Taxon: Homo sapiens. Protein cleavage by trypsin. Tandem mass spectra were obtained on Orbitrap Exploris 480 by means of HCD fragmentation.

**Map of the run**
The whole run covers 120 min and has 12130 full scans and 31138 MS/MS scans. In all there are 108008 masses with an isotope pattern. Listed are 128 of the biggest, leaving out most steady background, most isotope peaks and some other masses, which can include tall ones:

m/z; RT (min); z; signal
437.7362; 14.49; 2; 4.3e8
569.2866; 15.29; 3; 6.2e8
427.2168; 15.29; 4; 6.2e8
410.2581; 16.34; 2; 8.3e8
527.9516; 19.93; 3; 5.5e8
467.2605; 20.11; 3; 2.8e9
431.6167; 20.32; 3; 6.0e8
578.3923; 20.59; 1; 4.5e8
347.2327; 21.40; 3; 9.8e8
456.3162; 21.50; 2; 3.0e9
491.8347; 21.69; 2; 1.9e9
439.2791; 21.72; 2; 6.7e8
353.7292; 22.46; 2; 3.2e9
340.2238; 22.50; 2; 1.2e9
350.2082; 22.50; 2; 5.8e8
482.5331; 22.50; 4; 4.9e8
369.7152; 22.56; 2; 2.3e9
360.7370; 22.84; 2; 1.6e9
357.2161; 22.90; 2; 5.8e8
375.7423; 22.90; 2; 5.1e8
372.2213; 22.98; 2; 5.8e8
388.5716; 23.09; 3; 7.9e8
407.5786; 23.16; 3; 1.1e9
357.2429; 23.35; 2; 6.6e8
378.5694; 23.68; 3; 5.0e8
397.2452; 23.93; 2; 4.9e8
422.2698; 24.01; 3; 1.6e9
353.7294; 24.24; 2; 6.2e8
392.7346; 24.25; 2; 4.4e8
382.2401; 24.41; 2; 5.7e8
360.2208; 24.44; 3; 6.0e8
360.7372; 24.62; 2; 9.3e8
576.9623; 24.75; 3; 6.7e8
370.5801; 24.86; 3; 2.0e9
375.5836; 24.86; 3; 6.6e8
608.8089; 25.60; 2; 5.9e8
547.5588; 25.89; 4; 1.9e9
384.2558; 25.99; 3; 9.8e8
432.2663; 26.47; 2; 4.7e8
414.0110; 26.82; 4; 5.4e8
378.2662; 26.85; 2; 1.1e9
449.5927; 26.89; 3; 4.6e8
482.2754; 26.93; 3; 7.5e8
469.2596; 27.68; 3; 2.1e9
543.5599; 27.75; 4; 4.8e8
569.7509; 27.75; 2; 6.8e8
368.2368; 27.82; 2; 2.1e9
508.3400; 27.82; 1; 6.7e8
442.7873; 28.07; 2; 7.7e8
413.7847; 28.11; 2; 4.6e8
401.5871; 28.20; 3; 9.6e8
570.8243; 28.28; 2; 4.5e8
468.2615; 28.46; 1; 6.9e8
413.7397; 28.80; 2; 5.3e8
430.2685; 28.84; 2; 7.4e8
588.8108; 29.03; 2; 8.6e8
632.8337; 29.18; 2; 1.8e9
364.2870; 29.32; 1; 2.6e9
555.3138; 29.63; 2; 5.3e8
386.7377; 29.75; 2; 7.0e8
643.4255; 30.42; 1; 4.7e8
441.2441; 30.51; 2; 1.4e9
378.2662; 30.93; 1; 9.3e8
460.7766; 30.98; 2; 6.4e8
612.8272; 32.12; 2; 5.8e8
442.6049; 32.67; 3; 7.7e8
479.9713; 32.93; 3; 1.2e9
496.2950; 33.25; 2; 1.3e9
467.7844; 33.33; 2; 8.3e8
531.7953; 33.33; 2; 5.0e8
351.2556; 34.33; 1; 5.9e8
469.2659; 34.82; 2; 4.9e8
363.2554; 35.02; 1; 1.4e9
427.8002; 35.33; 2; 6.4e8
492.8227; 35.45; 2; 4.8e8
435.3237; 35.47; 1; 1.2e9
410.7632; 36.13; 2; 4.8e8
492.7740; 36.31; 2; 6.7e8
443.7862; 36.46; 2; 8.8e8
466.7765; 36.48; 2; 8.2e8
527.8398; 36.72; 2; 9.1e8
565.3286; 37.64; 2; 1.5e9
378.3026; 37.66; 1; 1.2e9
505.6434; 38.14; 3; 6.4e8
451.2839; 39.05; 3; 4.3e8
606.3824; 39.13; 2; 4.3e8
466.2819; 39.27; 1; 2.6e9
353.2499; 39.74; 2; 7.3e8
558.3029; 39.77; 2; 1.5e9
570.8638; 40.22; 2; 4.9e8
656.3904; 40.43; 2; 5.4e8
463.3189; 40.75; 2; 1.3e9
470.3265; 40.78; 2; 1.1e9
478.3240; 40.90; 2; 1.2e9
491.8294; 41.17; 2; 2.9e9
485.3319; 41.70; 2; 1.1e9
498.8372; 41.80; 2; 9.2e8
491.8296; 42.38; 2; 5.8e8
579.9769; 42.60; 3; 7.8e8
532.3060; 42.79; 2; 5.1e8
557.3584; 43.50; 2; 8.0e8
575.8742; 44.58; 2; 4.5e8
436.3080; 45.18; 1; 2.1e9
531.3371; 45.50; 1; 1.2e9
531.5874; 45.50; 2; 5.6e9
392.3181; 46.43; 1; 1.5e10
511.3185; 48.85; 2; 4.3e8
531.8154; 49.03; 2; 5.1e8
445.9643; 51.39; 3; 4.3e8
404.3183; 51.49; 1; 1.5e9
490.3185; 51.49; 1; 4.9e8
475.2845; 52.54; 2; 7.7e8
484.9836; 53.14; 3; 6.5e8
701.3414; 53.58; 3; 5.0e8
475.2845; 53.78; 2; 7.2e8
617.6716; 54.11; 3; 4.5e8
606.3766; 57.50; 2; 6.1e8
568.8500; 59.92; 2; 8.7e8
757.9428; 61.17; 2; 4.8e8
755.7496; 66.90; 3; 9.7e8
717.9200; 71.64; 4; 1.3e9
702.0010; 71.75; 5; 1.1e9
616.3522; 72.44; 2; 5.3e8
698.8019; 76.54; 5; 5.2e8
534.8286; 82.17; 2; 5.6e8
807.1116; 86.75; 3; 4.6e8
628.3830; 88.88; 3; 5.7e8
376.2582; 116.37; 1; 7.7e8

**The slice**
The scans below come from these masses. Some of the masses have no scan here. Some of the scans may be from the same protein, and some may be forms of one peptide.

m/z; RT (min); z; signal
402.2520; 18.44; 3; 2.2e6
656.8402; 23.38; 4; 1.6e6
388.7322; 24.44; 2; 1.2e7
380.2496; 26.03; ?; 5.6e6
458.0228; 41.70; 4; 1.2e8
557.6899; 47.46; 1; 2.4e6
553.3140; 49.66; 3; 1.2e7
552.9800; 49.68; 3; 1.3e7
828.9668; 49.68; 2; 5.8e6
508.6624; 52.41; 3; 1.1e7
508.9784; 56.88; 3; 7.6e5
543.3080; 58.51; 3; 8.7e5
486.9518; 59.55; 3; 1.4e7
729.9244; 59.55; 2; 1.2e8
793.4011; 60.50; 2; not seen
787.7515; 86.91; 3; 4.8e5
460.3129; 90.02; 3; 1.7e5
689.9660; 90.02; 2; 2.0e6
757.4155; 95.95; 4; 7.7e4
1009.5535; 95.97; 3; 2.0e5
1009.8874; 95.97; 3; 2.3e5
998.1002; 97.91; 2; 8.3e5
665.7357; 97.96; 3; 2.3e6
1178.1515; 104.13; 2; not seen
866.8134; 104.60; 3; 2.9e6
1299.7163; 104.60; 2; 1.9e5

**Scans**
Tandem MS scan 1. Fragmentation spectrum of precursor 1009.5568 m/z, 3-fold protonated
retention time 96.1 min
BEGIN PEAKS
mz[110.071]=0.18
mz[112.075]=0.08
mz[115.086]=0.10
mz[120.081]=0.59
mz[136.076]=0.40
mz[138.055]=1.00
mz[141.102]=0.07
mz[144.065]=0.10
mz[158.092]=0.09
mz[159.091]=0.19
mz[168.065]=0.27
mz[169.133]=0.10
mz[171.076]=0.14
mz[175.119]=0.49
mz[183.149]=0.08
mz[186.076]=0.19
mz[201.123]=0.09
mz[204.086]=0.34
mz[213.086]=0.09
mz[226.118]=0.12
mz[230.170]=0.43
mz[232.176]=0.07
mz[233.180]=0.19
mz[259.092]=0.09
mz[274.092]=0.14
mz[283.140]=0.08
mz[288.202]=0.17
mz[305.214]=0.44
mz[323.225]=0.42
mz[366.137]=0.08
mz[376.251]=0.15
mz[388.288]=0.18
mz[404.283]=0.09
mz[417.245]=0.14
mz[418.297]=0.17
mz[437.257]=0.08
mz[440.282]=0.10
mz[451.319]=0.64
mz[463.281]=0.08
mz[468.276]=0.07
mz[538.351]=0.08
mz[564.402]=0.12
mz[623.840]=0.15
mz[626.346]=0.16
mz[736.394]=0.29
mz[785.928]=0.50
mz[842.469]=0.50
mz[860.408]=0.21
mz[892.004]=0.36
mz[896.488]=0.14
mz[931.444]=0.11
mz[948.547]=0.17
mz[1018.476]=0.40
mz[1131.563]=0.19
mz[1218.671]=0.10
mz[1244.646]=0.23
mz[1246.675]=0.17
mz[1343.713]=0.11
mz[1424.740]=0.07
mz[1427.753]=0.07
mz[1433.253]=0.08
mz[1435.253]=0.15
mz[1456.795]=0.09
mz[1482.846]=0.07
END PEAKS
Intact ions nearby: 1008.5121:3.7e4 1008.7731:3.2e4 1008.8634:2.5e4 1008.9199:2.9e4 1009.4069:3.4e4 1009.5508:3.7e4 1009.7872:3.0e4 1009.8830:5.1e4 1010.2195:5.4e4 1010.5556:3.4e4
Plausible peptides: {"(tmtpro)-AGGSRVEEGVPQVLVLISAGPSSDEIR": "90%"}
Matched peaks: {"y1-NH3": 158.09, "y1": 175.12, "int(AGP)": 226.12, "y2": 288.20, "cleaved tag": 305.21, "b1": 376.25, "y3": 417.25, "b10++": 623.84, "b12++": 736.39, "b13++": 785.93, "b14++": 842.47, "y8": 860.41, "b15++": 892.00, "y9": 931.44, "b16++": 948.55, "y10": 1018.48, "y11": 1131.56, "a10": 1218.67, "y12": 1244.65, "b10": 1246.68, "b11": 1343.71, "y14": 1456.80}

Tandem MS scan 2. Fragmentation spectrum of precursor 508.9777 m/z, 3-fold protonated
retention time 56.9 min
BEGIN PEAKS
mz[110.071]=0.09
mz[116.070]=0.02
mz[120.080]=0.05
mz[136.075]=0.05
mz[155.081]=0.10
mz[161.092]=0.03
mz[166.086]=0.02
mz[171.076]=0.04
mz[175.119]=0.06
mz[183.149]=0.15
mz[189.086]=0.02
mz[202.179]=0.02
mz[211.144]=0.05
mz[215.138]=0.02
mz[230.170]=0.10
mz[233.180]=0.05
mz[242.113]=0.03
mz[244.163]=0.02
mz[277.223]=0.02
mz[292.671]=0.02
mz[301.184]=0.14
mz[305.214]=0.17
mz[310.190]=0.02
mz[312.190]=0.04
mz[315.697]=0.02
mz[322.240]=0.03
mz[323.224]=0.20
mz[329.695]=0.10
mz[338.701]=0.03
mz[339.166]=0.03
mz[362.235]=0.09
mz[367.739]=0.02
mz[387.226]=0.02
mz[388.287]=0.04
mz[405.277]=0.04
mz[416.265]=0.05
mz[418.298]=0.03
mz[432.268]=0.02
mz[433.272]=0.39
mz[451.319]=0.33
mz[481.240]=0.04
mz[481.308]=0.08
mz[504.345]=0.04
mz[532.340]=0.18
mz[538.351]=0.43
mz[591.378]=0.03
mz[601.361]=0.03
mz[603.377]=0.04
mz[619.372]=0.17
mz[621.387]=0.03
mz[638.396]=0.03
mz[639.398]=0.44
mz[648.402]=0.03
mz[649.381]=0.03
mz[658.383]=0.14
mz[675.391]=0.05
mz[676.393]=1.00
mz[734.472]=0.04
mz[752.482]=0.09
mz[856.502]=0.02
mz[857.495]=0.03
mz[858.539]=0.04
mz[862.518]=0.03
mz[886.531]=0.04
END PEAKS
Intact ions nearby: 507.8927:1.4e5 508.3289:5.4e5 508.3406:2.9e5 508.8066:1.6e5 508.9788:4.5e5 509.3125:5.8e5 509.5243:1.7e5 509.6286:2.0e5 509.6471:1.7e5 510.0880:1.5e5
Plausible peptides: {"(tmtpro)-QVSGPLTSK(tmtpro)": "99%"}
Matched peaks: {"int(GP)": 155.08, "int(TS-CO)": 161.09, "int(TS-H2O)": 171.08, "int(PL-CO)": 183.15, "int(TS)": 189.09, "int(PL)": 211.14, "int(LT)": 215.14, "int(SGP)": 242.11, "cleaved tag": 305.21, "int(PLT)": 312.19, "y4-H2O++": 367.74, "a1": 405.28, "y5-H2O++": 416.27, "b1": 433.27, "y1": 451.32, "a2": 504.35, "b2": 532.34, "y2": 538.35, "a3": 591.38, "b3-H2O": 601.36, "b3": 619.37, "y3-H2O": 621.39, "y3": 639.40, "a4": 648.40, "b4-H2O": 658.38, "b4": 676.39, "y4-H2O": 734.47, "y4": 752.48, "a6": 858.54, "b6": 886.53}

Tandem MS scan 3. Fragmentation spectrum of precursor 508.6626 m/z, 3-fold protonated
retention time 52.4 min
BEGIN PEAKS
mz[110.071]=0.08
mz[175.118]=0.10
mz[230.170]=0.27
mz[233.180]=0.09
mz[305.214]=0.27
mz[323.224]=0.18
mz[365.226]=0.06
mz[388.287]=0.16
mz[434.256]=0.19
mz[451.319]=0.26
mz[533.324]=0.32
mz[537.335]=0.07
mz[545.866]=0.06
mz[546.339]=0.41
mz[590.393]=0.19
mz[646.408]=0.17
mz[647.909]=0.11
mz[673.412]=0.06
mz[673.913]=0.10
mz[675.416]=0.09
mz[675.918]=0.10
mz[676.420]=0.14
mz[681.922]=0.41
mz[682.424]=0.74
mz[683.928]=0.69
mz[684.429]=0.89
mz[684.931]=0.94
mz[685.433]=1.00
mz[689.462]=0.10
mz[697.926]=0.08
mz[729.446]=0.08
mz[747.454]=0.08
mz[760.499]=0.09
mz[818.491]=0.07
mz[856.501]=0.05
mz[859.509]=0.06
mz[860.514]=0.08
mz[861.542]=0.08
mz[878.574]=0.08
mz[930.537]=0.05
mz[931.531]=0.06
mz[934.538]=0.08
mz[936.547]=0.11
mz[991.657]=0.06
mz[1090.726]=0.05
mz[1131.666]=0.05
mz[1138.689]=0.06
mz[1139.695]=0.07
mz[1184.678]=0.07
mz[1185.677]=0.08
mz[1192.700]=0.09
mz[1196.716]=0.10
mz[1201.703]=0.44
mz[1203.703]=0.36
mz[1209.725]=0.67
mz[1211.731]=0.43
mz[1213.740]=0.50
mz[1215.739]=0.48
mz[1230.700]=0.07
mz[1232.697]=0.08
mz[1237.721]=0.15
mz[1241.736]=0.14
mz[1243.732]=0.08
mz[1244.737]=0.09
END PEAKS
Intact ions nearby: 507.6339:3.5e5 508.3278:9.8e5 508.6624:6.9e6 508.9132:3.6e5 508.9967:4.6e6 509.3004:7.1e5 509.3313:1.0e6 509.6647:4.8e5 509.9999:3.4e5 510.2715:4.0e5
Plausible peptides: {"(tmtpro)-EVITAVRK(tmtpro)": "90%"}
Matched peaks: {"cleaved tag": 305.21, "b1": 434.26, "y1": 451.32, "b2": 533.32, "b7++": 537.34, "y7++": 545.87, "y2-NH3": 590.39, "b3": 646.41, "y3-NH3": 689.46, "b4-H2O": 729.45, "b4": 747.45, "y4-NH3": 760.50, "b5": 818.49, "y5-NH3": 861.54, "y5": 878.57, "y6": 991.66, "y7": 1090.73}

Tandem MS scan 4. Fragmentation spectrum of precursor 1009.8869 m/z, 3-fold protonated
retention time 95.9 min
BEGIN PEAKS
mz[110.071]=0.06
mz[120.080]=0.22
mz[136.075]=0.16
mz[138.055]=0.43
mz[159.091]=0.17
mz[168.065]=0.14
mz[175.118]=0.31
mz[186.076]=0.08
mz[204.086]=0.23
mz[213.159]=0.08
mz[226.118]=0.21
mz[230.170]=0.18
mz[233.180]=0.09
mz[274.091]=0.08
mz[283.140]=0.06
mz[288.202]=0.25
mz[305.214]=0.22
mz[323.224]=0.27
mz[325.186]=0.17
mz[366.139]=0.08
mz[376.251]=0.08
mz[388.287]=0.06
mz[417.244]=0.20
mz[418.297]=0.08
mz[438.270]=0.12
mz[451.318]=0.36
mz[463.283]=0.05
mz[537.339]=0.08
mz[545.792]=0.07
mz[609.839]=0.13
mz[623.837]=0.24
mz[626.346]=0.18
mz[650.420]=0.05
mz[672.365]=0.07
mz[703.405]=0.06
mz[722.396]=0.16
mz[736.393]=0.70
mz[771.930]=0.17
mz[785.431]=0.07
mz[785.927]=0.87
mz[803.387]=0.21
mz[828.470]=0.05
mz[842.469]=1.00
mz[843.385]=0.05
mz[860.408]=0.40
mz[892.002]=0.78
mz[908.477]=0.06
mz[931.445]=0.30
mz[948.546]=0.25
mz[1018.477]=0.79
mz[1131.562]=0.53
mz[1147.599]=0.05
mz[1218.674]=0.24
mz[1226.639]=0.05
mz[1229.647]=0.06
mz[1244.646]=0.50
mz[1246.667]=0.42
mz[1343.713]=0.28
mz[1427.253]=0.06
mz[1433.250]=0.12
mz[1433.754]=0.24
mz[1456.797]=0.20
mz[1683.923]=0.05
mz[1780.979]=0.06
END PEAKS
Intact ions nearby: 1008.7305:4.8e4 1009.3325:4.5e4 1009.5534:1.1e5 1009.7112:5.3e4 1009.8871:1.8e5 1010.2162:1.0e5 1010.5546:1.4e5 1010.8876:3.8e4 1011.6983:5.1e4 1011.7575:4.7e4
Plausible peptides: {"(tmtpro)-AGGSRVEEGVPQVLVLISAGPSSDEIR selected as M+1": "99%"}
Matched peaks: {"y1": 175.12, "int(VL)": 213.16, "int(PQ)": 226.12, "y2": 288.20, "cleaved tag": 305.21, "int(VPQ)": 325.19, "b1": 376.25, "y3": 417.24, "int(PQVL)": 438.27, "int(PQVLV)": 537.34, "b8++": 545.79, "b10++": 623.84, "int(PQVLVL)": 650.42, "b11++": 672.37, "b12++": 736.39, "b13++": 785.93, "y7": 803.39, "b14++": 842.47, "y8-NH3": 843.39, "y8": 860.41, "b15++": 892.00, "y9": 931.45, "b16++": 948.55, "y10": 1018.48, "y11": 1131.56, "b9": 1147.60, "a10": 1218.67, "y12-H2O": 1226.64, "b10-NH3": 1229.65, "y12": 1244.65, "b10": 1246.67, "b11": 1343.71, "y14": 1456.80, "b14": 1683.92, "y17": 1780.98}

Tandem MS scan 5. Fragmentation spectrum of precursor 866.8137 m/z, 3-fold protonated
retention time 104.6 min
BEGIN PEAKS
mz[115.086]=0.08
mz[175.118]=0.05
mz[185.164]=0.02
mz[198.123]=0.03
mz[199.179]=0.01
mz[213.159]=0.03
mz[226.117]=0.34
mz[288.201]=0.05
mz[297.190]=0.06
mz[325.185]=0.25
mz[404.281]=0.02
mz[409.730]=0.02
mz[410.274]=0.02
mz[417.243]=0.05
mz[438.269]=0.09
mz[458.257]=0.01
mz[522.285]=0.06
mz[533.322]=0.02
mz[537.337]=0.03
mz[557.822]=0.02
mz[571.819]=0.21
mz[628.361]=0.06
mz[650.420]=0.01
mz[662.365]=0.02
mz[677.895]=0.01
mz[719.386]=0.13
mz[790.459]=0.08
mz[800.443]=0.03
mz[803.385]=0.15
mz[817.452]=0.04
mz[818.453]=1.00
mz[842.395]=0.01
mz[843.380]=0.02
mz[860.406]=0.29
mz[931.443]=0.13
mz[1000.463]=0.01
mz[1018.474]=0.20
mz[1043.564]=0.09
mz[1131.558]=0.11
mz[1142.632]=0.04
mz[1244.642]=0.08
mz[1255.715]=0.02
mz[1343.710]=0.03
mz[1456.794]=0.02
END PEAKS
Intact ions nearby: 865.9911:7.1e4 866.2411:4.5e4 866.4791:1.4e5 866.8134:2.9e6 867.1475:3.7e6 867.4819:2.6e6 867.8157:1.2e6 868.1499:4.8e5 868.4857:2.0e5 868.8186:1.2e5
Relative to scan 1, the neutral mass is about 428.23 Da lighter. The peaks in common include that scan's y2, y3, y8, y9, y10, y11, y12 and y14. Moved by the same mass: scan 1's b10 to 818.45 (b5 here).
Plausible peptides: {"(tmtpro)-VEEGVPQVLVLISAGPSSDEIR": "99%"}
Matched peaks: {"y1": 175.12, "int(VL-CO)": 185.16, "int(PQ-CO)": 198.12, "int(VL)": 213.16, "int(PQ)": 226.12, "y2": 288.20, "int(VPQ)": 325.19, "b1": 404.28, "y3": 417.24, "int(PQVL)": 438.27, "b2": 533.32, "int(PQVLV)": 537.34, "int(PQVLVL)": 650.42, "b3": 662.37, "b4": 719.39, "a5": 790.46, "b5-H2O": 800.44, "y7": 803.39, "b5": 818.45, "y8-H2O": 842.40, "y8-NH3": 843.38, "y8": 860.41, "y9": 931.44, "y10-H2O": 1000.46, "y10": 1018.47, "b7": 1043.56, "y11": 1131.56, "b8": 1142.63, "y12": 1244.64, "b9": 1255.72, "y13": 1343.71, "y14": 1456.79}

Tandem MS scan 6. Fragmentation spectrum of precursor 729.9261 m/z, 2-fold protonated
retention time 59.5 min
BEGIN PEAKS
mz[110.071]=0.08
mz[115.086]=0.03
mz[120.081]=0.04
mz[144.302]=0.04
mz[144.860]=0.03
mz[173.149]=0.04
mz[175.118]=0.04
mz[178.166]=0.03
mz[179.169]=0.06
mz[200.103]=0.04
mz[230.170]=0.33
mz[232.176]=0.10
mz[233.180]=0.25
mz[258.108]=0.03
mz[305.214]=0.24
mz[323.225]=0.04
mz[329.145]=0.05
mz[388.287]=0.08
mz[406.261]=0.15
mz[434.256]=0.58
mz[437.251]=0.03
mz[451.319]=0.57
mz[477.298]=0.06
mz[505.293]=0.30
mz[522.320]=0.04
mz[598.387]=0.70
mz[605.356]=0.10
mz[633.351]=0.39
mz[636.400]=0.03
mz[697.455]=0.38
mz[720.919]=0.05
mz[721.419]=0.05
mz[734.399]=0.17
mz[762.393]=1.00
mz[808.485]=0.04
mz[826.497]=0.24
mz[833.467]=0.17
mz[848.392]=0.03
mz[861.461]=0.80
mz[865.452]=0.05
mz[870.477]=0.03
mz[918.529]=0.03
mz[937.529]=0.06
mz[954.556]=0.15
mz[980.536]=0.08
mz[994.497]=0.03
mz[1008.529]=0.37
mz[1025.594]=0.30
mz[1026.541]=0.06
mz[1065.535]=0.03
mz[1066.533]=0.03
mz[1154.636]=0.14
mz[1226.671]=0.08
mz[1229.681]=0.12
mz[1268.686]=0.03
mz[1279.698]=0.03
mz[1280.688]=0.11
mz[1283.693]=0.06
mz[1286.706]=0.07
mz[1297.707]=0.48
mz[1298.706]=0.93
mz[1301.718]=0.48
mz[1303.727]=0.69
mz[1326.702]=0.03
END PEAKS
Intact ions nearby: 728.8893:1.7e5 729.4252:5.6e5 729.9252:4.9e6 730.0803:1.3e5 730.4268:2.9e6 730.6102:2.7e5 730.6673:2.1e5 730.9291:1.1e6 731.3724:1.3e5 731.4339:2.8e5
Plausible peptides: {"(tmtpro)-EAQEVFK(tmtpro)": "99%"}
Matched peaks: {"imm F": 120.08, "int(AQ)": 200.10, "int(QE)": 258.11, "cleaved tag": 305.21, "int(AQE)": 329.15, "a1": 406.26, "b1": 434.26, "y1": 451.32, "a2": 477.30, "b2": 505.29, "y2": 598.39, "a3": 605.36, "b3": 633.35, "y3": 697.46, "parent-H2O++": 720.92, "parent-H2O++ isotope": 721.42, "a4": 734.40, "b4": 762.39, "y4-H2O": 808.49, "y4": 826.50, "a5": 833.47, "b5": 861.46, "y5-NH3": 937.53, "y5": 954.56, "a6": 980.54, "b6": 1008.53, "y6": 1025.59}

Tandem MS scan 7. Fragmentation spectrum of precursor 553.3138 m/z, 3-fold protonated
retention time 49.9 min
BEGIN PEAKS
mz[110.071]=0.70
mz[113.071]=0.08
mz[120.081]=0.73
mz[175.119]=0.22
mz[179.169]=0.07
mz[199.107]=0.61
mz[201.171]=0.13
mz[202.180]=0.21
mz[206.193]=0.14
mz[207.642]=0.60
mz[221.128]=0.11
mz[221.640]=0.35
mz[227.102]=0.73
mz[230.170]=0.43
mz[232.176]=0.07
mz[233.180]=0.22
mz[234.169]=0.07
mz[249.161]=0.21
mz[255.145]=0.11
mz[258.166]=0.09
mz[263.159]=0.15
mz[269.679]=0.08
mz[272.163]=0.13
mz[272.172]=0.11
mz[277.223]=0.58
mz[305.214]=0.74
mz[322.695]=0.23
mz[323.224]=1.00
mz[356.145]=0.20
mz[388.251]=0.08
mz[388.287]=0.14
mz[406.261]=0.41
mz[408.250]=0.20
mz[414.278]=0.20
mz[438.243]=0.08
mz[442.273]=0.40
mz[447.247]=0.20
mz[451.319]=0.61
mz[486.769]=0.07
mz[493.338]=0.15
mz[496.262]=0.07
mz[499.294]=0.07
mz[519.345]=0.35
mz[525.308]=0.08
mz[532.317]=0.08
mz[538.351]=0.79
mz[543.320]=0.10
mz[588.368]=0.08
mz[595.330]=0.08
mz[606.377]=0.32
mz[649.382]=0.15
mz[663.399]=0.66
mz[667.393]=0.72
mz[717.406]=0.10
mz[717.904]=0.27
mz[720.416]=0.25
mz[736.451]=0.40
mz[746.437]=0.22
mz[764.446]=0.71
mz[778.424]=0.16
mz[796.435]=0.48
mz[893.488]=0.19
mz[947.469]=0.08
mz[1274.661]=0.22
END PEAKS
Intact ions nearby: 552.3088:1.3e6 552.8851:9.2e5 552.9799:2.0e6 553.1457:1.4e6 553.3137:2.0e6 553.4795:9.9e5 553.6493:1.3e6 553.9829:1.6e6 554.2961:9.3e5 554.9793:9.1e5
Plausible peptides: {"(tmtpro)-TLSGTPEESK(tmtpro) selected as M+1": "99%"}
Matched peaks: {"y2++": 269.68, "cleaved tag": 305.21, "int(PEE)": 356.15, "b1": 406.26, "y5-H2O++": 438.24, "y5++": 447.25, "y1": 451.32, "b2": 519.35, "y2": 538.35, "b3-H2O": 588.37, "b3": 606.38, "y3-H2O": 649.38, "b4": 663.40, "y3": 667.39, "a5": 736.45, "b5-H2O": 746.44, "b5": 764.45, "y4-H2O": 778.42, "y4": 796.44, "y5": 893.49}

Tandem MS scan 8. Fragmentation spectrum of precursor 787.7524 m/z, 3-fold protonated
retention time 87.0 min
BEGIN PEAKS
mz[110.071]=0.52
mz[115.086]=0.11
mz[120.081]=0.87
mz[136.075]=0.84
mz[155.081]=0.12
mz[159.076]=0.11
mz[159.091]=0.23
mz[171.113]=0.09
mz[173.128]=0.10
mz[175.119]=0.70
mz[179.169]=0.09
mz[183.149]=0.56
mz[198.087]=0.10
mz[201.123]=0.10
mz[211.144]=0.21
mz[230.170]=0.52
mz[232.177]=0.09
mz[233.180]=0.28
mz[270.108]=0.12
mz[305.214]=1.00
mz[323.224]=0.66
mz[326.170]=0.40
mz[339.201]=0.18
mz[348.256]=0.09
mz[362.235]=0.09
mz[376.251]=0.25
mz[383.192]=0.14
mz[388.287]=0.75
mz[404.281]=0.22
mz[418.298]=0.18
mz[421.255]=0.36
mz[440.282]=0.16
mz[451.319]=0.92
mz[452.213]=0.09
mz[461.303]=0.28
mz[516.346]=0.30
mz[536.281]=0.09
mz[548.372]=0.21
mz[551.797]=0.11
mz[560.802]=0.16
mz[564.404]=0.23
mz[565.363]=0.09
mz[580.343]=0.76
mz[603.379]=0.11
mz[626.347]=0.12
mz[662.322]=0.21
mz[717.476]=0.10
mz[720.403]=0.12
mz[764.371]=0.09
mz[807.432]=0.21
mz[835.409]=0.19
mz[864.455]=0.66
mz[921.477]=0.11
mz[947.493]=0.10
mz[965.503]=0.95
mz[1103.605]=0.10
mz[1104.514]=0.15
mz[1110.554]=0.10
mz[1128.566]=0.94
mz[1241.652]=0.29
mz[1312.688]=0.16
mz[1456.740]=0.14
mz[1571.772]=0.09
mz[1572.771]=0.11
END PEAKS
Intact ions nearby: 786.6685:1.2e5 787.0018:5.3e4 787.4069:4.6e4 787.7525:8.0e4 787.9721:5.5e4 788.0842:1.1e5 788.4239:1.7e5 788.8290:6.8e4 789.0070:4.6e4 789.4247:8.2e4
Plausible peptides: {"M(ox)K(tmtpro)PLDGSALYTGSALDFVR": "98%"}
Matched peaks: {"imm F": 120.08, "imm Y": 136.08, "int(SA)": 159.08, "y1": 175.12, "int(PL-CO)": 183.15, "int(PL)": 211.14, "cleaved tag": 305.21, "int(PLD)": 326.17, "b3++": 339.20, "int(PLDG)": 383.19, "y3": 421.26, "b2-CH4SO": 516.35, "y4": 536.28, "b8-H2O++": 551.80, "b8++": 560.80, "b2": 580.34, "y6": 720.40, "y7": 807.43, "y8": 864.46, "y9-H2O": 947.49, "y9": 965.50, "y10-H2O": 1110.55, "y10": 1128.57, "y11": 1241.65, "y12": 1312.69, "y14": 1456.74, "y15": 1571.77, "y15 isotope": 1572.77}

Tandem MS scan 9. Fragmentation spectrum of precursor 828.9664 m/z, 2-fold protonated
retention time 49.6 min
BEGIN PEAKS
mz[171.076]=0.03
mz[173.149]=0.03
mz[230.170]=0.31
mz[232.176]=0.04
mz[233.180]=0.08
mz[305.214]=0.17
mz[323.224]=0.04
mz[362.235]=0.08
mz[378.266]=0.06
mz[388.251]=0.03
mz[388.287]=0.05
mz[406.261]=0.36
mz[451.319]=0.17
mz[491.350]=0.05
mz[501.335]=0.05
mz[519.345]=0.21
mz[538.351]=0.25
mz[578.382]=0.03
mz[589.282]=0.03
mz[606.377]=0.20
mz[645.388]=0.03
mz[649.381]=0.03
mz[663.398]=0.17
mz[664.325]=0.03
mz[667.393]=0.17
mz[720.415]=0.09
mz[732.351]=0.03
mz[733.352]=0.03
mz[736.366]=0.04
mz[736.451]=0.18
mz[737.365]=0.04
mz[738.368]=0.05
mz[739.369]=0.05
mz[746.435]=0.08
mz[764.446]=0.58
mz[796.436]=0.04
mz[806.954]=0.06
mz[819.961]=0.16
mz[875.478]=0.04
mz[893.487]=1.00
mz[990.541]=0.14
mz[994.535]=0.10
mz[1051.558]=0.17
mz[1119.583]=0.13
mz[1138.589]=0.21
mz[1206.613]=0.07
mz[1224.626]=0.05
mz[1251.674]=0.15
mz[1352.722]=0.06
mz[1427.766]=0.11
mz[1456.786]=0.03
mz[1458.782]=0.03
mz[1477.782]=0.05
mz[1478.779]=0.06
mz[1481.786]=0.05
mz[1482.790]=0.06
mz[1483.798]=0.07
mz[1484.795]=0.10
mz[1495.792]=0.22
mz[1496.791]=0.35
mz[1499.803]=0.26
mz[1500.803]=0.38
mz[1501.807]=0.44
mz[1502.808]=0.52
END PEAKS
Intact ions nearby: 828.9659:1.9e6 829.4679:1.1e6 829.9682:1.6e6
Plausible peptides: {"(tmtpro)-TLSGTPEESK(tmtpro)": "99%"}
Matched peaks: {"cleaved tag": 305.21, "a1": 378.27, "b1": 406.26, "y1": 451.32, "a2": 491.35, "b2-H2O": 501.34, "b2": 519.35, "y2": 538.35, "a3": 578.38, "b3": 606.38, "b4-H2O": 645.39, "y3-H2O": 649.38, "b4": 663.40, "y3": 667.39, "a5": 736.45, "b5-H2O": 746.44, "b5": 764.45, "y4": 796.44, "parent-H2O++": 819.96, "y5-H2O": 875.48, "y5": 893.49, "b7": 990.54, "y6": 994.54, "y7": 1051.56, "b8": 1119.58, "y8": 1138.59, "b9": 1206.61, "y9": 1251.67}

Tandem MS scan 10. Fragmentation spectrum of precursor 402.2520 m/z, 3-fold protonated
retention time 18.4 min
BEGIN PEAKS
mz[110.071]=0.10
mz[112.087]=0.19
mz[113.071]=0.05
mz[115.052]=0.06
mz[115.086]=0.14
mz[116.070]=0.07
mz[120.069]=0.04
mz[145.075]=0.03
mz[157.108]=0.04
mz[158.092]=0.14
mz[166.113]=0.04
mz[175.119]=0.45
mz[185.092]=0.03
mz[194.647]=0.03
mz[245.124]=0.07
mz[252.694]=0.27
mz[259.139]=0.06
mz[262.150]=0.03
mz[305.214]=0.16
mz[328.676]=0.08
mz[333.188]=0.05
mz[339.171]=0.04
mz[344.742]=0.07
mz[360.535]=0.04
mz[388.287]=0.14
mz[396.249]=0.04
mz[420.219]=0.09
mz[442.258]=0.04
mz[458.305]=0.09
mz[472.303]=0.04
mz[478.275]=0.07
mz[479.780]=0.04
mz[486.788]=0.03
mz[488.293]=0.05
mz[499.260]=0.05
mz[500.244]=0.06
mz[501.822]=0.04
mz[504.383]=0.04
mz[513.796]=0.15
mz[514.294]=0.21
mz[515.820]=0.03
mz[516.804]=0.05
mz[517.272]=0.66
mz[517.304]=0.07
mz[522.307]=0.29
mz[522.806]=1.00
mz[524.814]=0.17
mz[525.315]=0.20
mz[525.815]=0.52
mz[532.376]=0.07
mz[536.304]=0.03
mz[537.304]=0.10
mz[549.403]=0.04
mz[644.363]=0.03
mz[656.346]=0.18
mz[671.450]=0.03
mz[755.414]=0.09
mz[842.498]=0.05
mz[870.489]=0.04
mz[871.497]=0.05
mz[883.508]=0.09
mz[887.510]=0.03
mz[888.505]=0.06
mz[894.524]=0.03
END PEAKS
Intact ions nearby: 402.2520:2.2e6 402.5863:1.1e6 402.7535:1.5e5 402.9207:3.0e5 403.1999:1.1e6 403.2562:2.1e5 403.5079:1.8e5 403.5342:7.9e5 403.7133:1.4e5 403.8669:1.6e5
Plausible peptides: {"(tmtpro)-KVRPSASR": "90%", "K(tmtpro)VRPSASR": "5%"}
Localization is not certain.
Matched peaks (first sequence): {"imm R-NH3": 112.09, "y1-H2O": 157.11, "y1-NH3": 158.09, "y1": 175.12, "y2-NH3": 245.12, "y5++": 259.14, "y2": 262.15, "cleaved tag": 305.21, "y6-NH3++": 328.68, "y3": 333.19, "b3++": 344.74, "parent-H2O+++": 396.25, "y4": 420.22, "b6++": 472.30, "y5-H2O": 499.26, "y5-NH3": 500.24, "a2": 504.38, "b7++": 515.82, "y5": 517.27, "b2": 532.38, "y6-NH3": 656.35, "b3-NH3": 671.45, "y7-NH3": 755.41}

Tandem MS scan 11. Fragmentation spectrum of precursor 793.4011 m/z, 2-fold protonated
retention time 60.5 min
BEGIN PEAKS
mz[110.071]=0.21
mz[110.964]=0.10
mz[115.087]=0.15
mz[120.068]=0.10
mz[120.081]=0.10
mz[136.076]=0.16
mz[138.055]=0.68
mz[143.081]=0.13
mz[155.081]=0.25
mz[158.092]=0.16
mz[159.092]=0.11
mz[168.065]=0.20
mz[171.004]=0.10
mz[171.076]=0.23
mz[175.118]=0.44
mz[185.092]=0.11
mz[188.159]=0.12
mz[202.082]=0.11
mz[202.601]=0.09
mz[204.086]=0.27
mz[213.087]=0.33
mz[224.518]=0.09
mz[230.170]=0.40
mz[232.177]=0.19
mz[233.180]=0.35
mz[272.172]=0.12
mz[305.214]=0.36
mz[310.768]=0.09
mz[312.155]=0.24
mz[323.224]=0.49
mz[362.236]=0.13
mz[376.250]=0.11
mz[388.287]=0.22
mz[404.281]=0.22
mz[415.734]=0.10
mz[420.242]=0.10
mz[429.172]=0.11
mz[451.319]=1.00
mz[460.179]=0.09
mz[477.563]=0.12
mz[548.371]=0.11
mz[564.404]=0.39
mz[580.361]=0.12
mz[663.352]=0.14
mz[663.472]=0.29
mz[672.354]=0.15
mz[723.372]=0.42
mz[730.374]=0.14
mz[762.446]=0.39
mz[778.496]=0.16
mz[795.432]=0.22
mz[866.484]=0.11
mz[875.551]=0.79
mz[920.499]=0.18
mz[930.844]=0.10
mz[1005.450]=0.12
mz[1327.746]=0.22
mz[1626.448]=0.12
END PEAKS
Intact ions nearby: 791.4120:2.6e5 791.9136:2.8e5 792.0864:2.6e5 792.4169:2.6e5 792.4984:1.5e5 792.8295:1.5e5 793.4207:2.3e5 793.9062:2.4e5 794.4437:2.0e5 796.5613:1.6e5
Plausible peptides: none found

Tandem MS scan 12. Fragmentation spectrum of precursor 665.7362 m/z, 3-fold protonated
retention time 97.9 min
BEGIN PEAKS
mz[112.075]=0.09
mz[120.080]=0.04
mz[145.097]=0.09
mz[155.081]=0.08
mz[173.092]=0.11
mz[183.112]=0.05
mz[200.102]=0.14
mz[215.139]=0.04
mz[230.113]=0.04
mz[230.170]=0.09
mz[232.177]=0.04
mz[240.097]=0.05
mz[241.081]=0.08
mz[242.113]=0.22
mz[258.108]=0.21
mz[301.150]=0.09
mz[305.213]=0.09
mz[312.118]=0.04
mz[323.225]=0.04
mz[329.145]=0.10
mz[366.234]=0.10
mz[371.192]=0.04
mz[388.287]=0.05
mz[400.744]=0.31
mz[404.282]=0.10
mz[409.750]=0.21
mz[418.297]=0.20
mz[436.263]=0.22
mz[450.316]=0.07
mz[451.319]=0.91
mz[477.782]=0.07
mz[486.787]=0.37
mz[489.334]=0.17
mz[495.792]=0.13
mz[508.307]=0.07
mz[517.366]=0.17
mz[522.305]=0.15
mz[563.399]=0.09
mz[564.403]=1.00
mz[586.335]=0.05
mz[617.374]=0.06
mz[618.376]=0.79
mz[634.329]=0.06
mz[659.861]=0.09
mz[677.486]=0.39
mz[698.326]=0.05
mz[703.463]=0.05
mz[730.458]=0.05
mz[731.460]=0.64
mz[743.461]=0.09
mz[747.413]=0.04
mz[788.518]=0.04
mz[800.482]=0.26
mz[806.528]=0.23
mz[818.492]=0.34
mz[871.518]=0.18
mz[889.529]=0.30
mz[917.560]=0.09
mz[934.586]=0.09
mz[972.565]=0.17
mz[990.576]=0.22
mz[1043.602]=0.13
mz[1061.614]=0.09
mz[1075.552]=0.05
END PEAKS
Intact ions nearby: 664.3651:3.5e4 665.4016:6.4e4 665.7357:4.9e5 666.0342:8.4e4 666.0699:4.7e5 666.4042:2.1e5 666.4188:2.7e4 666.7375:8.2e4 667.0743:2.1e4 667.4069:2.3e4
Plausible peptides: {"(tmtpro)-IAELSATAQEIIK(tmtpro)": "99%"}
Matched peaks: {"int(AT-CO)": 145.10, "int(AT-H2O)": 155.08, "int(AT)": 173.09, "int(AQ)": 200.10, "int(QE-CO)": 230.11, "int(QE-H2O)": 240.10, "int(QE)": 258.11, "int(TAQ)": 301.15, "cleaved tag": 305.21, "int(AQE)": 329.15, "int(QEI)": 371.19, "b1": 418.30, "y1": 451.32, "b2": 489.33, "y2": 564.40, "b3": 618.38, "y3": 677.49, "a4": 703.46, "b4": 731.46, "y4-H2O": 788.52, "b5-H2O": 800.48, "y4": 806.53, "b5": 818.49, "b6-H2O": 871.52, "b6": 889.53, "y5-NH3": 917.56, "y5": 934.59, "b7-H2O": 972.57, "b7": 990.58, "b8-H2O": 1043.60, "b8": 1061.61}

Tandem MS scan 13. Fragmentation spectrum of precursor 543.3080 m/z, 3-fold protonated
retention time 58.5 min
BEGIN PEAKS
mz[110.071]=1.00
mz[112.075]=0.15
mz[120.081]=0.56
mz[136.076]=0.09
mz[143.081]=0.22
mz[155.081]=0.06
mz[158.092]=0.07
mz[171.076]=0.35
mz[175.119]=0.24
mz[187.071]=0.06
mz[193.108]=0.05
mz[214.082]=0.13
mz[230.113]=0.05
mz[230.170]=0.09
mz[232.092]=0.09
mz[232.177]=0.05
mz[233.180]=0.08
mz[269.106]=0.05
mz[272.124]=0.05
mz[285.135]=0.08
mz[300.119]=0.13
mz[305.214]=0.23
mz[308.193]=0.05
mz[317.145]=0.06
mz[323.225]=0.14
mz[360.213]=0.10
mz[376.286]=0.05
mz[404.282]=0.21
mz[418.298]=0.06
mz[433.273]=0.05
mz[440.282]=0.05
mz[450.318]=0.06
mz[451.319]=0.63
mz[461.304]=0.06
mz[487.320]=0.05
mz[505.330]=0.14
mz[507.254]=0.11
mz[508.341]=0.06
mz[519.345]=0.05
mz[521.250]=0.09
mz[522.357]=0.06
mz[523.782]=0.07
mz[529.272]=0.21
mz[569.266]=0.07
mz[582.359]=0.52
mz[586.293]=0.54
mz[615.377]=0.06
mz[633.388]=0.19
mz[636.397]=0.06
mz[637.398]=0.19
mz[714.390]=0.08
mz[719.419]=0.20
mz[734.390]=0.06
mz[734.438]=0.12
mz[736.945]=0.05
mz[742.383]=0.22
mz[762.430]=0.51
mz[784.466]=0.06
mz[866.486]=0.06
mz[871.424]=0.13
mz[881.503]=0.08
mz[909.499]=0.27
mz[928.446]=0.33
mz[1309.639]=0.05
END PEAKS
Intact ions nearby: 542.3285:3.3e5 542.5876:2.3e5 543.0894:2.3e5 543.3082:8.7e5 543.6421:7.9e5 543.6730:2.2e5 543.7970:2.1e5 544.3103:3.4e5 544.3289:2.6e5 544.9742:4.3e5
Plausible peptides: {"(tmtpro)-VTQEFHMK(tmtpro)": "99%"}
Matched peaks: {"imm H": 110.07, "imm F": 120.08, "int(TQ)": 230.11, "int(HM)": 269.11, "int(FH)": 285.14, "cleaved tag": 305.21, "y3++": 360.21, "a1": 376.29, "b1": 404.28, "y1": 451.32, "b2-H2O": 487.32, "b2": 505.33, "b6++": 523.78, "y2": 582.36, "b3-H2O": 615.38, "b3": 633.39, "y3": 719.42, "a4": 734.44, "b4": 762.43, "y4": 866.49, "a5": 881.50, "b5": 909.50}

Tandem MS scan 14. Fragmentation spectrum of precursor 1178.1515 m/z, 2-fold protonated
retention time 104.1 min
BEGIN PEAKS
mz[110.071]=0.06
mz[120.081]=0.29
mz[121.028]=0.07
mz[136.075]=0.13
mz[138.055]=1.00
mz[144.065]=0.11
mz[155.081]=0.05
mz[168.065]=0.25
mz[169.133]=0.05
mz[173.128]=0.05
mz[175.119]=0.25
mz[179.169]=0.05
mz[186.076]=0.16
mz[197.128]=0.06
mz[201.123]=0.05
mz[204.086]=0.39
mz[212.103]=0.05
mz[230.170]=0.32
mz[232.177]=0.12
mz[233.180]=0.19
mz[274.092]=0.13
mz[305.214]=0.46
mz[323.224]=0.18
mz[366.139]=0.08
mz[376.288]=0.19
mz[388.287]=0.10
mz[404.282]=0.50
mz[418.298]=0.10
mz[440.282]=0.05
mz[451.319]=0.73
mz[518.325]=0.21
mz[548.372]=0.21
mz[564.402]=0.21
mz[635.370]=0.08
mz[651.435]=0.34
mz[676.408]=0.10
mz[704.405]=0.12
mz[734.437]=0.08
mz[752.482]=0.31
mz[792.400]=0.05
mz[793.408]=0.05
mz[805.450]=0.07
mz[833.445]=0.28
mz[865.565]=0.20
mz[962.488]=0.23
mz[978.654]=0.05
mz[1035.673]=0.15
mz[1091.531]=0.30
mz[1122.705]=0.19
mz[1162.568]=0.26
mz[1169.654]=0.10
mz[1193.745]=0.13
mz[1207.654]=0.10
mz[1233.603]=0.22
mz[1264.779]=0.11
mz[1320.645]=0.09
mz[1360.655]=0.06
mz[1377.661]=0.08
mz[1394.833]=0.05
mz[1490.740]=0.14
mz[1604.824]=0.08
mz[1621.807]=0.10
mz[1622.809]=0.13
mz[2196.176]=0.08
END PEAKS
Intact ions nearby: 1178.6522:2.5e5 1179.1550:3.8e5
Plausible peptides: {"(tmtpro)-VNWEEEAASGLLTSLK(tmtpro)": "99%"}
Matched peaks: {"int(SL-CO)": 173.13, "int(SL)": 201.12, "cleaved tag": 305.21, "a1": 376.29, "b1": 404.28, "y1": 451.32, "b2": 518.33, "y2": 564.40, "y3": 651.44, "a3": 676.41, "b3": 704.41, "y4": 752.48, "a4": 805.45, "b4": 833.45, "y5": 865.57, "b5": 962.49, "y6": 978.65, "y7": 1035.67, "b6": 1091.53, "y8": 1122.71, "b7": 1162.57, "y9": 1193.75, "b8": 1233.60, "y10": 1264.78, "b9": 1320.65, "b10": 1377.66, "b11": 1490.74}

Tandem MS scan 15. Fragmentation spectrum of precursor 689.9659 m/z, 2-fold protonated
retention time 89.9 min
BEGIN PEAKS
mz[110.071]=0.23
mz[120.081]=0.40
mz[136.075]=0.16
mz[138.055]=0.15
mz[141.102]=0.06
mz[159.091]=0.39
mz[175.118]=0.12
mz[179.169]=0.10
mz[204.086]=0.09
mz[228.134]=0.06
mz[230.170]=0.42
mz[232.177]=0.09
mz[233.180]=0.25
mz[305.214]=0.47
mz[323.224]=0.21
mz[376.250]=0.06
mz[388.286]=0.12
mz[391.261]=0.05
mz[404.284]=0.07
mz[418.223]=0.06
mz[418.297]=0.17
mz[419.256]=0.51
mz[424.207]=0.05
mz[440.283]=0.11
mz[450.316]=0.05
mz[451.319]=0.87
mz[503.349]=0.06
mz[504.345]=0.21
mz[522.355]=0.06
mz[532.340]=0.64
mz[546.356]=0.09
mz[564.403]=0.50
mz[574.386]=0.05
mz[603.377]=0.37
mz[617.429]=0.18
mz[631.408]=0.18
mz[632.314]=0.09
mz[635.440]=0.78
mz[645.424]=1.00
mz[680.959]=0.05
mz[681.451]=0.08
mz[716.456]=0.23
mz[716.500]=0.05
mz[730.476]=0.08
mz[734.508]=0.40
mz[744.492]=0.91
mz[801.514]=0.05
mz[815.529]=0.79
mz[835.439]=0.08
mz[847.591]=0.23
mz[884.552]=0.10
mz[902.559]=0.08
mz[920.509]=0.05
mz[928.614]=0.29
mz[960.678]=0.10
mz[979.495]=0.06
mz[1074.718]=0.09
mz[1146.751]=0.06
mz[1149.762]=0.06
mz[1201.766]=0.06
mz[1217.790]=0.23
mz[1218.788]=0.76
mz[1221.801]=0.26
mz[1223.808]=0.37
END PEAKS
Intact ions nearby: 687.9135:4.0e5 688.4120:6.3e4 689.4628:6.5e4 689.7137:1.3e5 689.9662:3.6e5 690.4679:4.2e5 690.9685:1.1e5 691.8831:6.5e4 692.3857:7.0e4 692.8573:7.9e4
Plausible peptides: {"(tmtpro)-NLLVALK(tmtpro)": "98%"}
Matched peaks: {"cleaved tag": 305.21, "a1": 391.26, "b1": 419.26, "y1": 451.32, "a2": 504.35, "b2": 532.34, "y2": 564.40, "a3": 617.43, "y3": 635.44, "b3": 645.42, "parent-H2O++": 680.96, "parent-NH3++": 681.45, "y4-H2O": 716.50, "y4": 734.51, "b4": 744.49, "b5": 815.53, "y5": 847.59, "b6": 928.61, "y6": 960.68}

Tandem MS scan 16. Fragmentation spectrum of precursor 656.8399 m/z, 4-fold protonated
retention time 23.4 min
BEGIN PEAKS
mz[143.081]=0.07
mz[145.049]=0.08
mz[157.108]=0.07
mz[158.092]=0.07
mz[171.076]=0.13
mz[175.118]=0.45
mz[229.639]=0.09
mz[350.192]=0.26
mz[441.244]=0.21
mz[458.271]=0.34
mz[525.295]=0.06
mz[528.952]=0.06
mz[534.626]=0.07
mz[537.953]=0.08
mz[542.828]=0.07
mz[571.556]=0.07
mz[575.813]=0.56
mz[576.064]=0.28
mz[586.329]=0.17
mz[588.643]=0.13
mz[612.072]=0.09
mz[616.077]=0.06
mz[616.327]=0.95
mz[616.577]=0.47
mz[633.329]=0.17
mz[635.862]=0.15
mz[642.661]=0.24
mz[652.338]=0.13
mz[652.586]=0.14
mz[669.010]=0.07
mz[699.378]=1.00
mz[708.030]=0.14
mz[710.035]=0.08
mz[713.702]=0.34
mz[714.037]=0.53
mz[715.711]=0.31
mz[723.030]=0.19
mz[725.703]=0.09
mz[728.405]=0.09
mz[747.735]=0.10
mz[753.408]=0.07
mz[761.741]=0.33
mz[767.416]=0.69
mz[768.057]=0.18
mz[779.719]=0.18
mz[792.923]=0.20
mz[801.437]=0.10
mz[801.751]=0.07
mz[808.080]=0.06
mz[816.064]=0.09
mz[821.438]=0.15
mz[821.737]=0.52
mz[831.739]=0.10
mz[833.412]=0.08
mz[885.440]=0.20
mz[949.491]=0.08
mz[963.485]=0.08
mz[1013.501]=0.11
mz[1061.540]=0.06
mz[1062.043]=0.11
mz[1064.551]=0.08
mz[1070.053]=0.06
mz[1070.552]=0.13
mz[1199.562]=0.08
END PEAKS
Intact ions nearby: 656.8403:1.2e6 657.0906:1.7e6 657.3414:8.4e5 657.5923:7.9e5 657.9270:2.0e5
Plausible peptides: unidentified

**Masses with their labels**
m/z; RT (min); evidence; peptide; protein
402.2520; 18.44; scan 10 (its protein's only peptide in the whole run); (tmtpro)-KVRPSASR (site uncertain); PALLD (rests on one peptide)
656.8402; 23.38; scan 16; unassigned; -
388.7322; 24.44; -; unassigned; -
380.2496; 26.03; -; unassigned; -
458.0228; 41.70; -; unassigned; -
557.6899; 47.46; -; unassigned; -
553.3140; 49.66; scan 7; (tmtpro)-TLSGTPEESK(tmtpro) selected as M+1; a variant or close relative of COL6A3
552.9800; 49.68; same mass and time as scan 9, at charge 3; (tmtpro)-TLSGTPEESK(tmtpro); a variant or close relative of COL6A3
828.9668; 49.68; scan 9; (tmtpro)-TLSGTPEESK(tmtpro); a variant or close relative of COL6A3
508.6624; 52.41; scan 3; (tmtpro)-EVITAVRK(tmtpro); COL6A3
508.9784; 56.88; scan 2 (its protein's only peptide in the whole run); (tmtpro)-QVSGPLTSK(tmtpro); SHBG (rests on one peptide)
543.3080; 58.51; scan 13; (tmtpro)-VTQEFHMK(tmtpro); APOB
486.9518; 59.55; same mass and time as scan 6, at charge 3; (tmtpro)-EAQEVFK(tmtpro); APOB
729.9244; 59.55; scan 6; (tmtpro)-EAQEVFK(tmtpro); APOB
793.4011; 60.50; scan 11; unassigned; -
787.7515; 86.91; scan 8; M(ox)K(tmtpro)PLDGSALYTGSALDFVR; COL6A3
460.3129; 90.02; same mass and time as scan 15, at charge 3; (tmtpro)-NLLVALK(tmtpro); APOB
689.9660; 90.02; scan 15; (tmtpro)-NLLVALK(tmtpro); APOB
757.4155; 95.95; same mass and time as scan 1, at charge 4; (tmtpro)-AGGSRVEEGVPQVLVLISAGPSSDEIR; COL6A3
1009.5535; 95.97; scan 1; (tmtpro)-AGGSRVEEGVPQVLVLISAGPSSDEIR; COL6A3
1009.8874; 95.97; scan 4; (tmtpro)-AGGSRVEEGVPQVLVLISAGPSSDEIR selected as M+1; COL6A3
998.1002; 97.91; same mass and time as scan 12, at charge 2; (tmtpro)-IAELSATAQEIIK(tmtpro); APOB
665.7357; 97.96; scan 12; (tmtpro)-IAELSATAQEIIK(tmtpro); APOB
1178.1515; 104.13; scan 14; (tmtpro)-VNWEEEAASGLLTSLK(tmtpro); APOB
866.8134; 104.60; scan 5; (tmtpro)-VEEGVPQVLVLISAGPSSDEIR; COL6A3
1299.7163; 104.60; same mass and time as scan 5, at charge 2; (tmtpro)-VEEGVPQVLVLISAGPSSDEIR; COL6A3

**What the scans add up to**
- Scans 1, 3, 4, 5, 7, 8 and 9: 5 peptides of Collagen alpha-3(VI) chain (COL6A3, P12111) or of its close relatives.
- Scans 6, 12, 13, 14 and 15: 5 peptides of Apolipoprotein B-100 (APOB, P04114). These scans cover residues 4056-4071, 4178-4185, 4279-4285, 4413-4419 and 4466-4478 of its 4563 residues.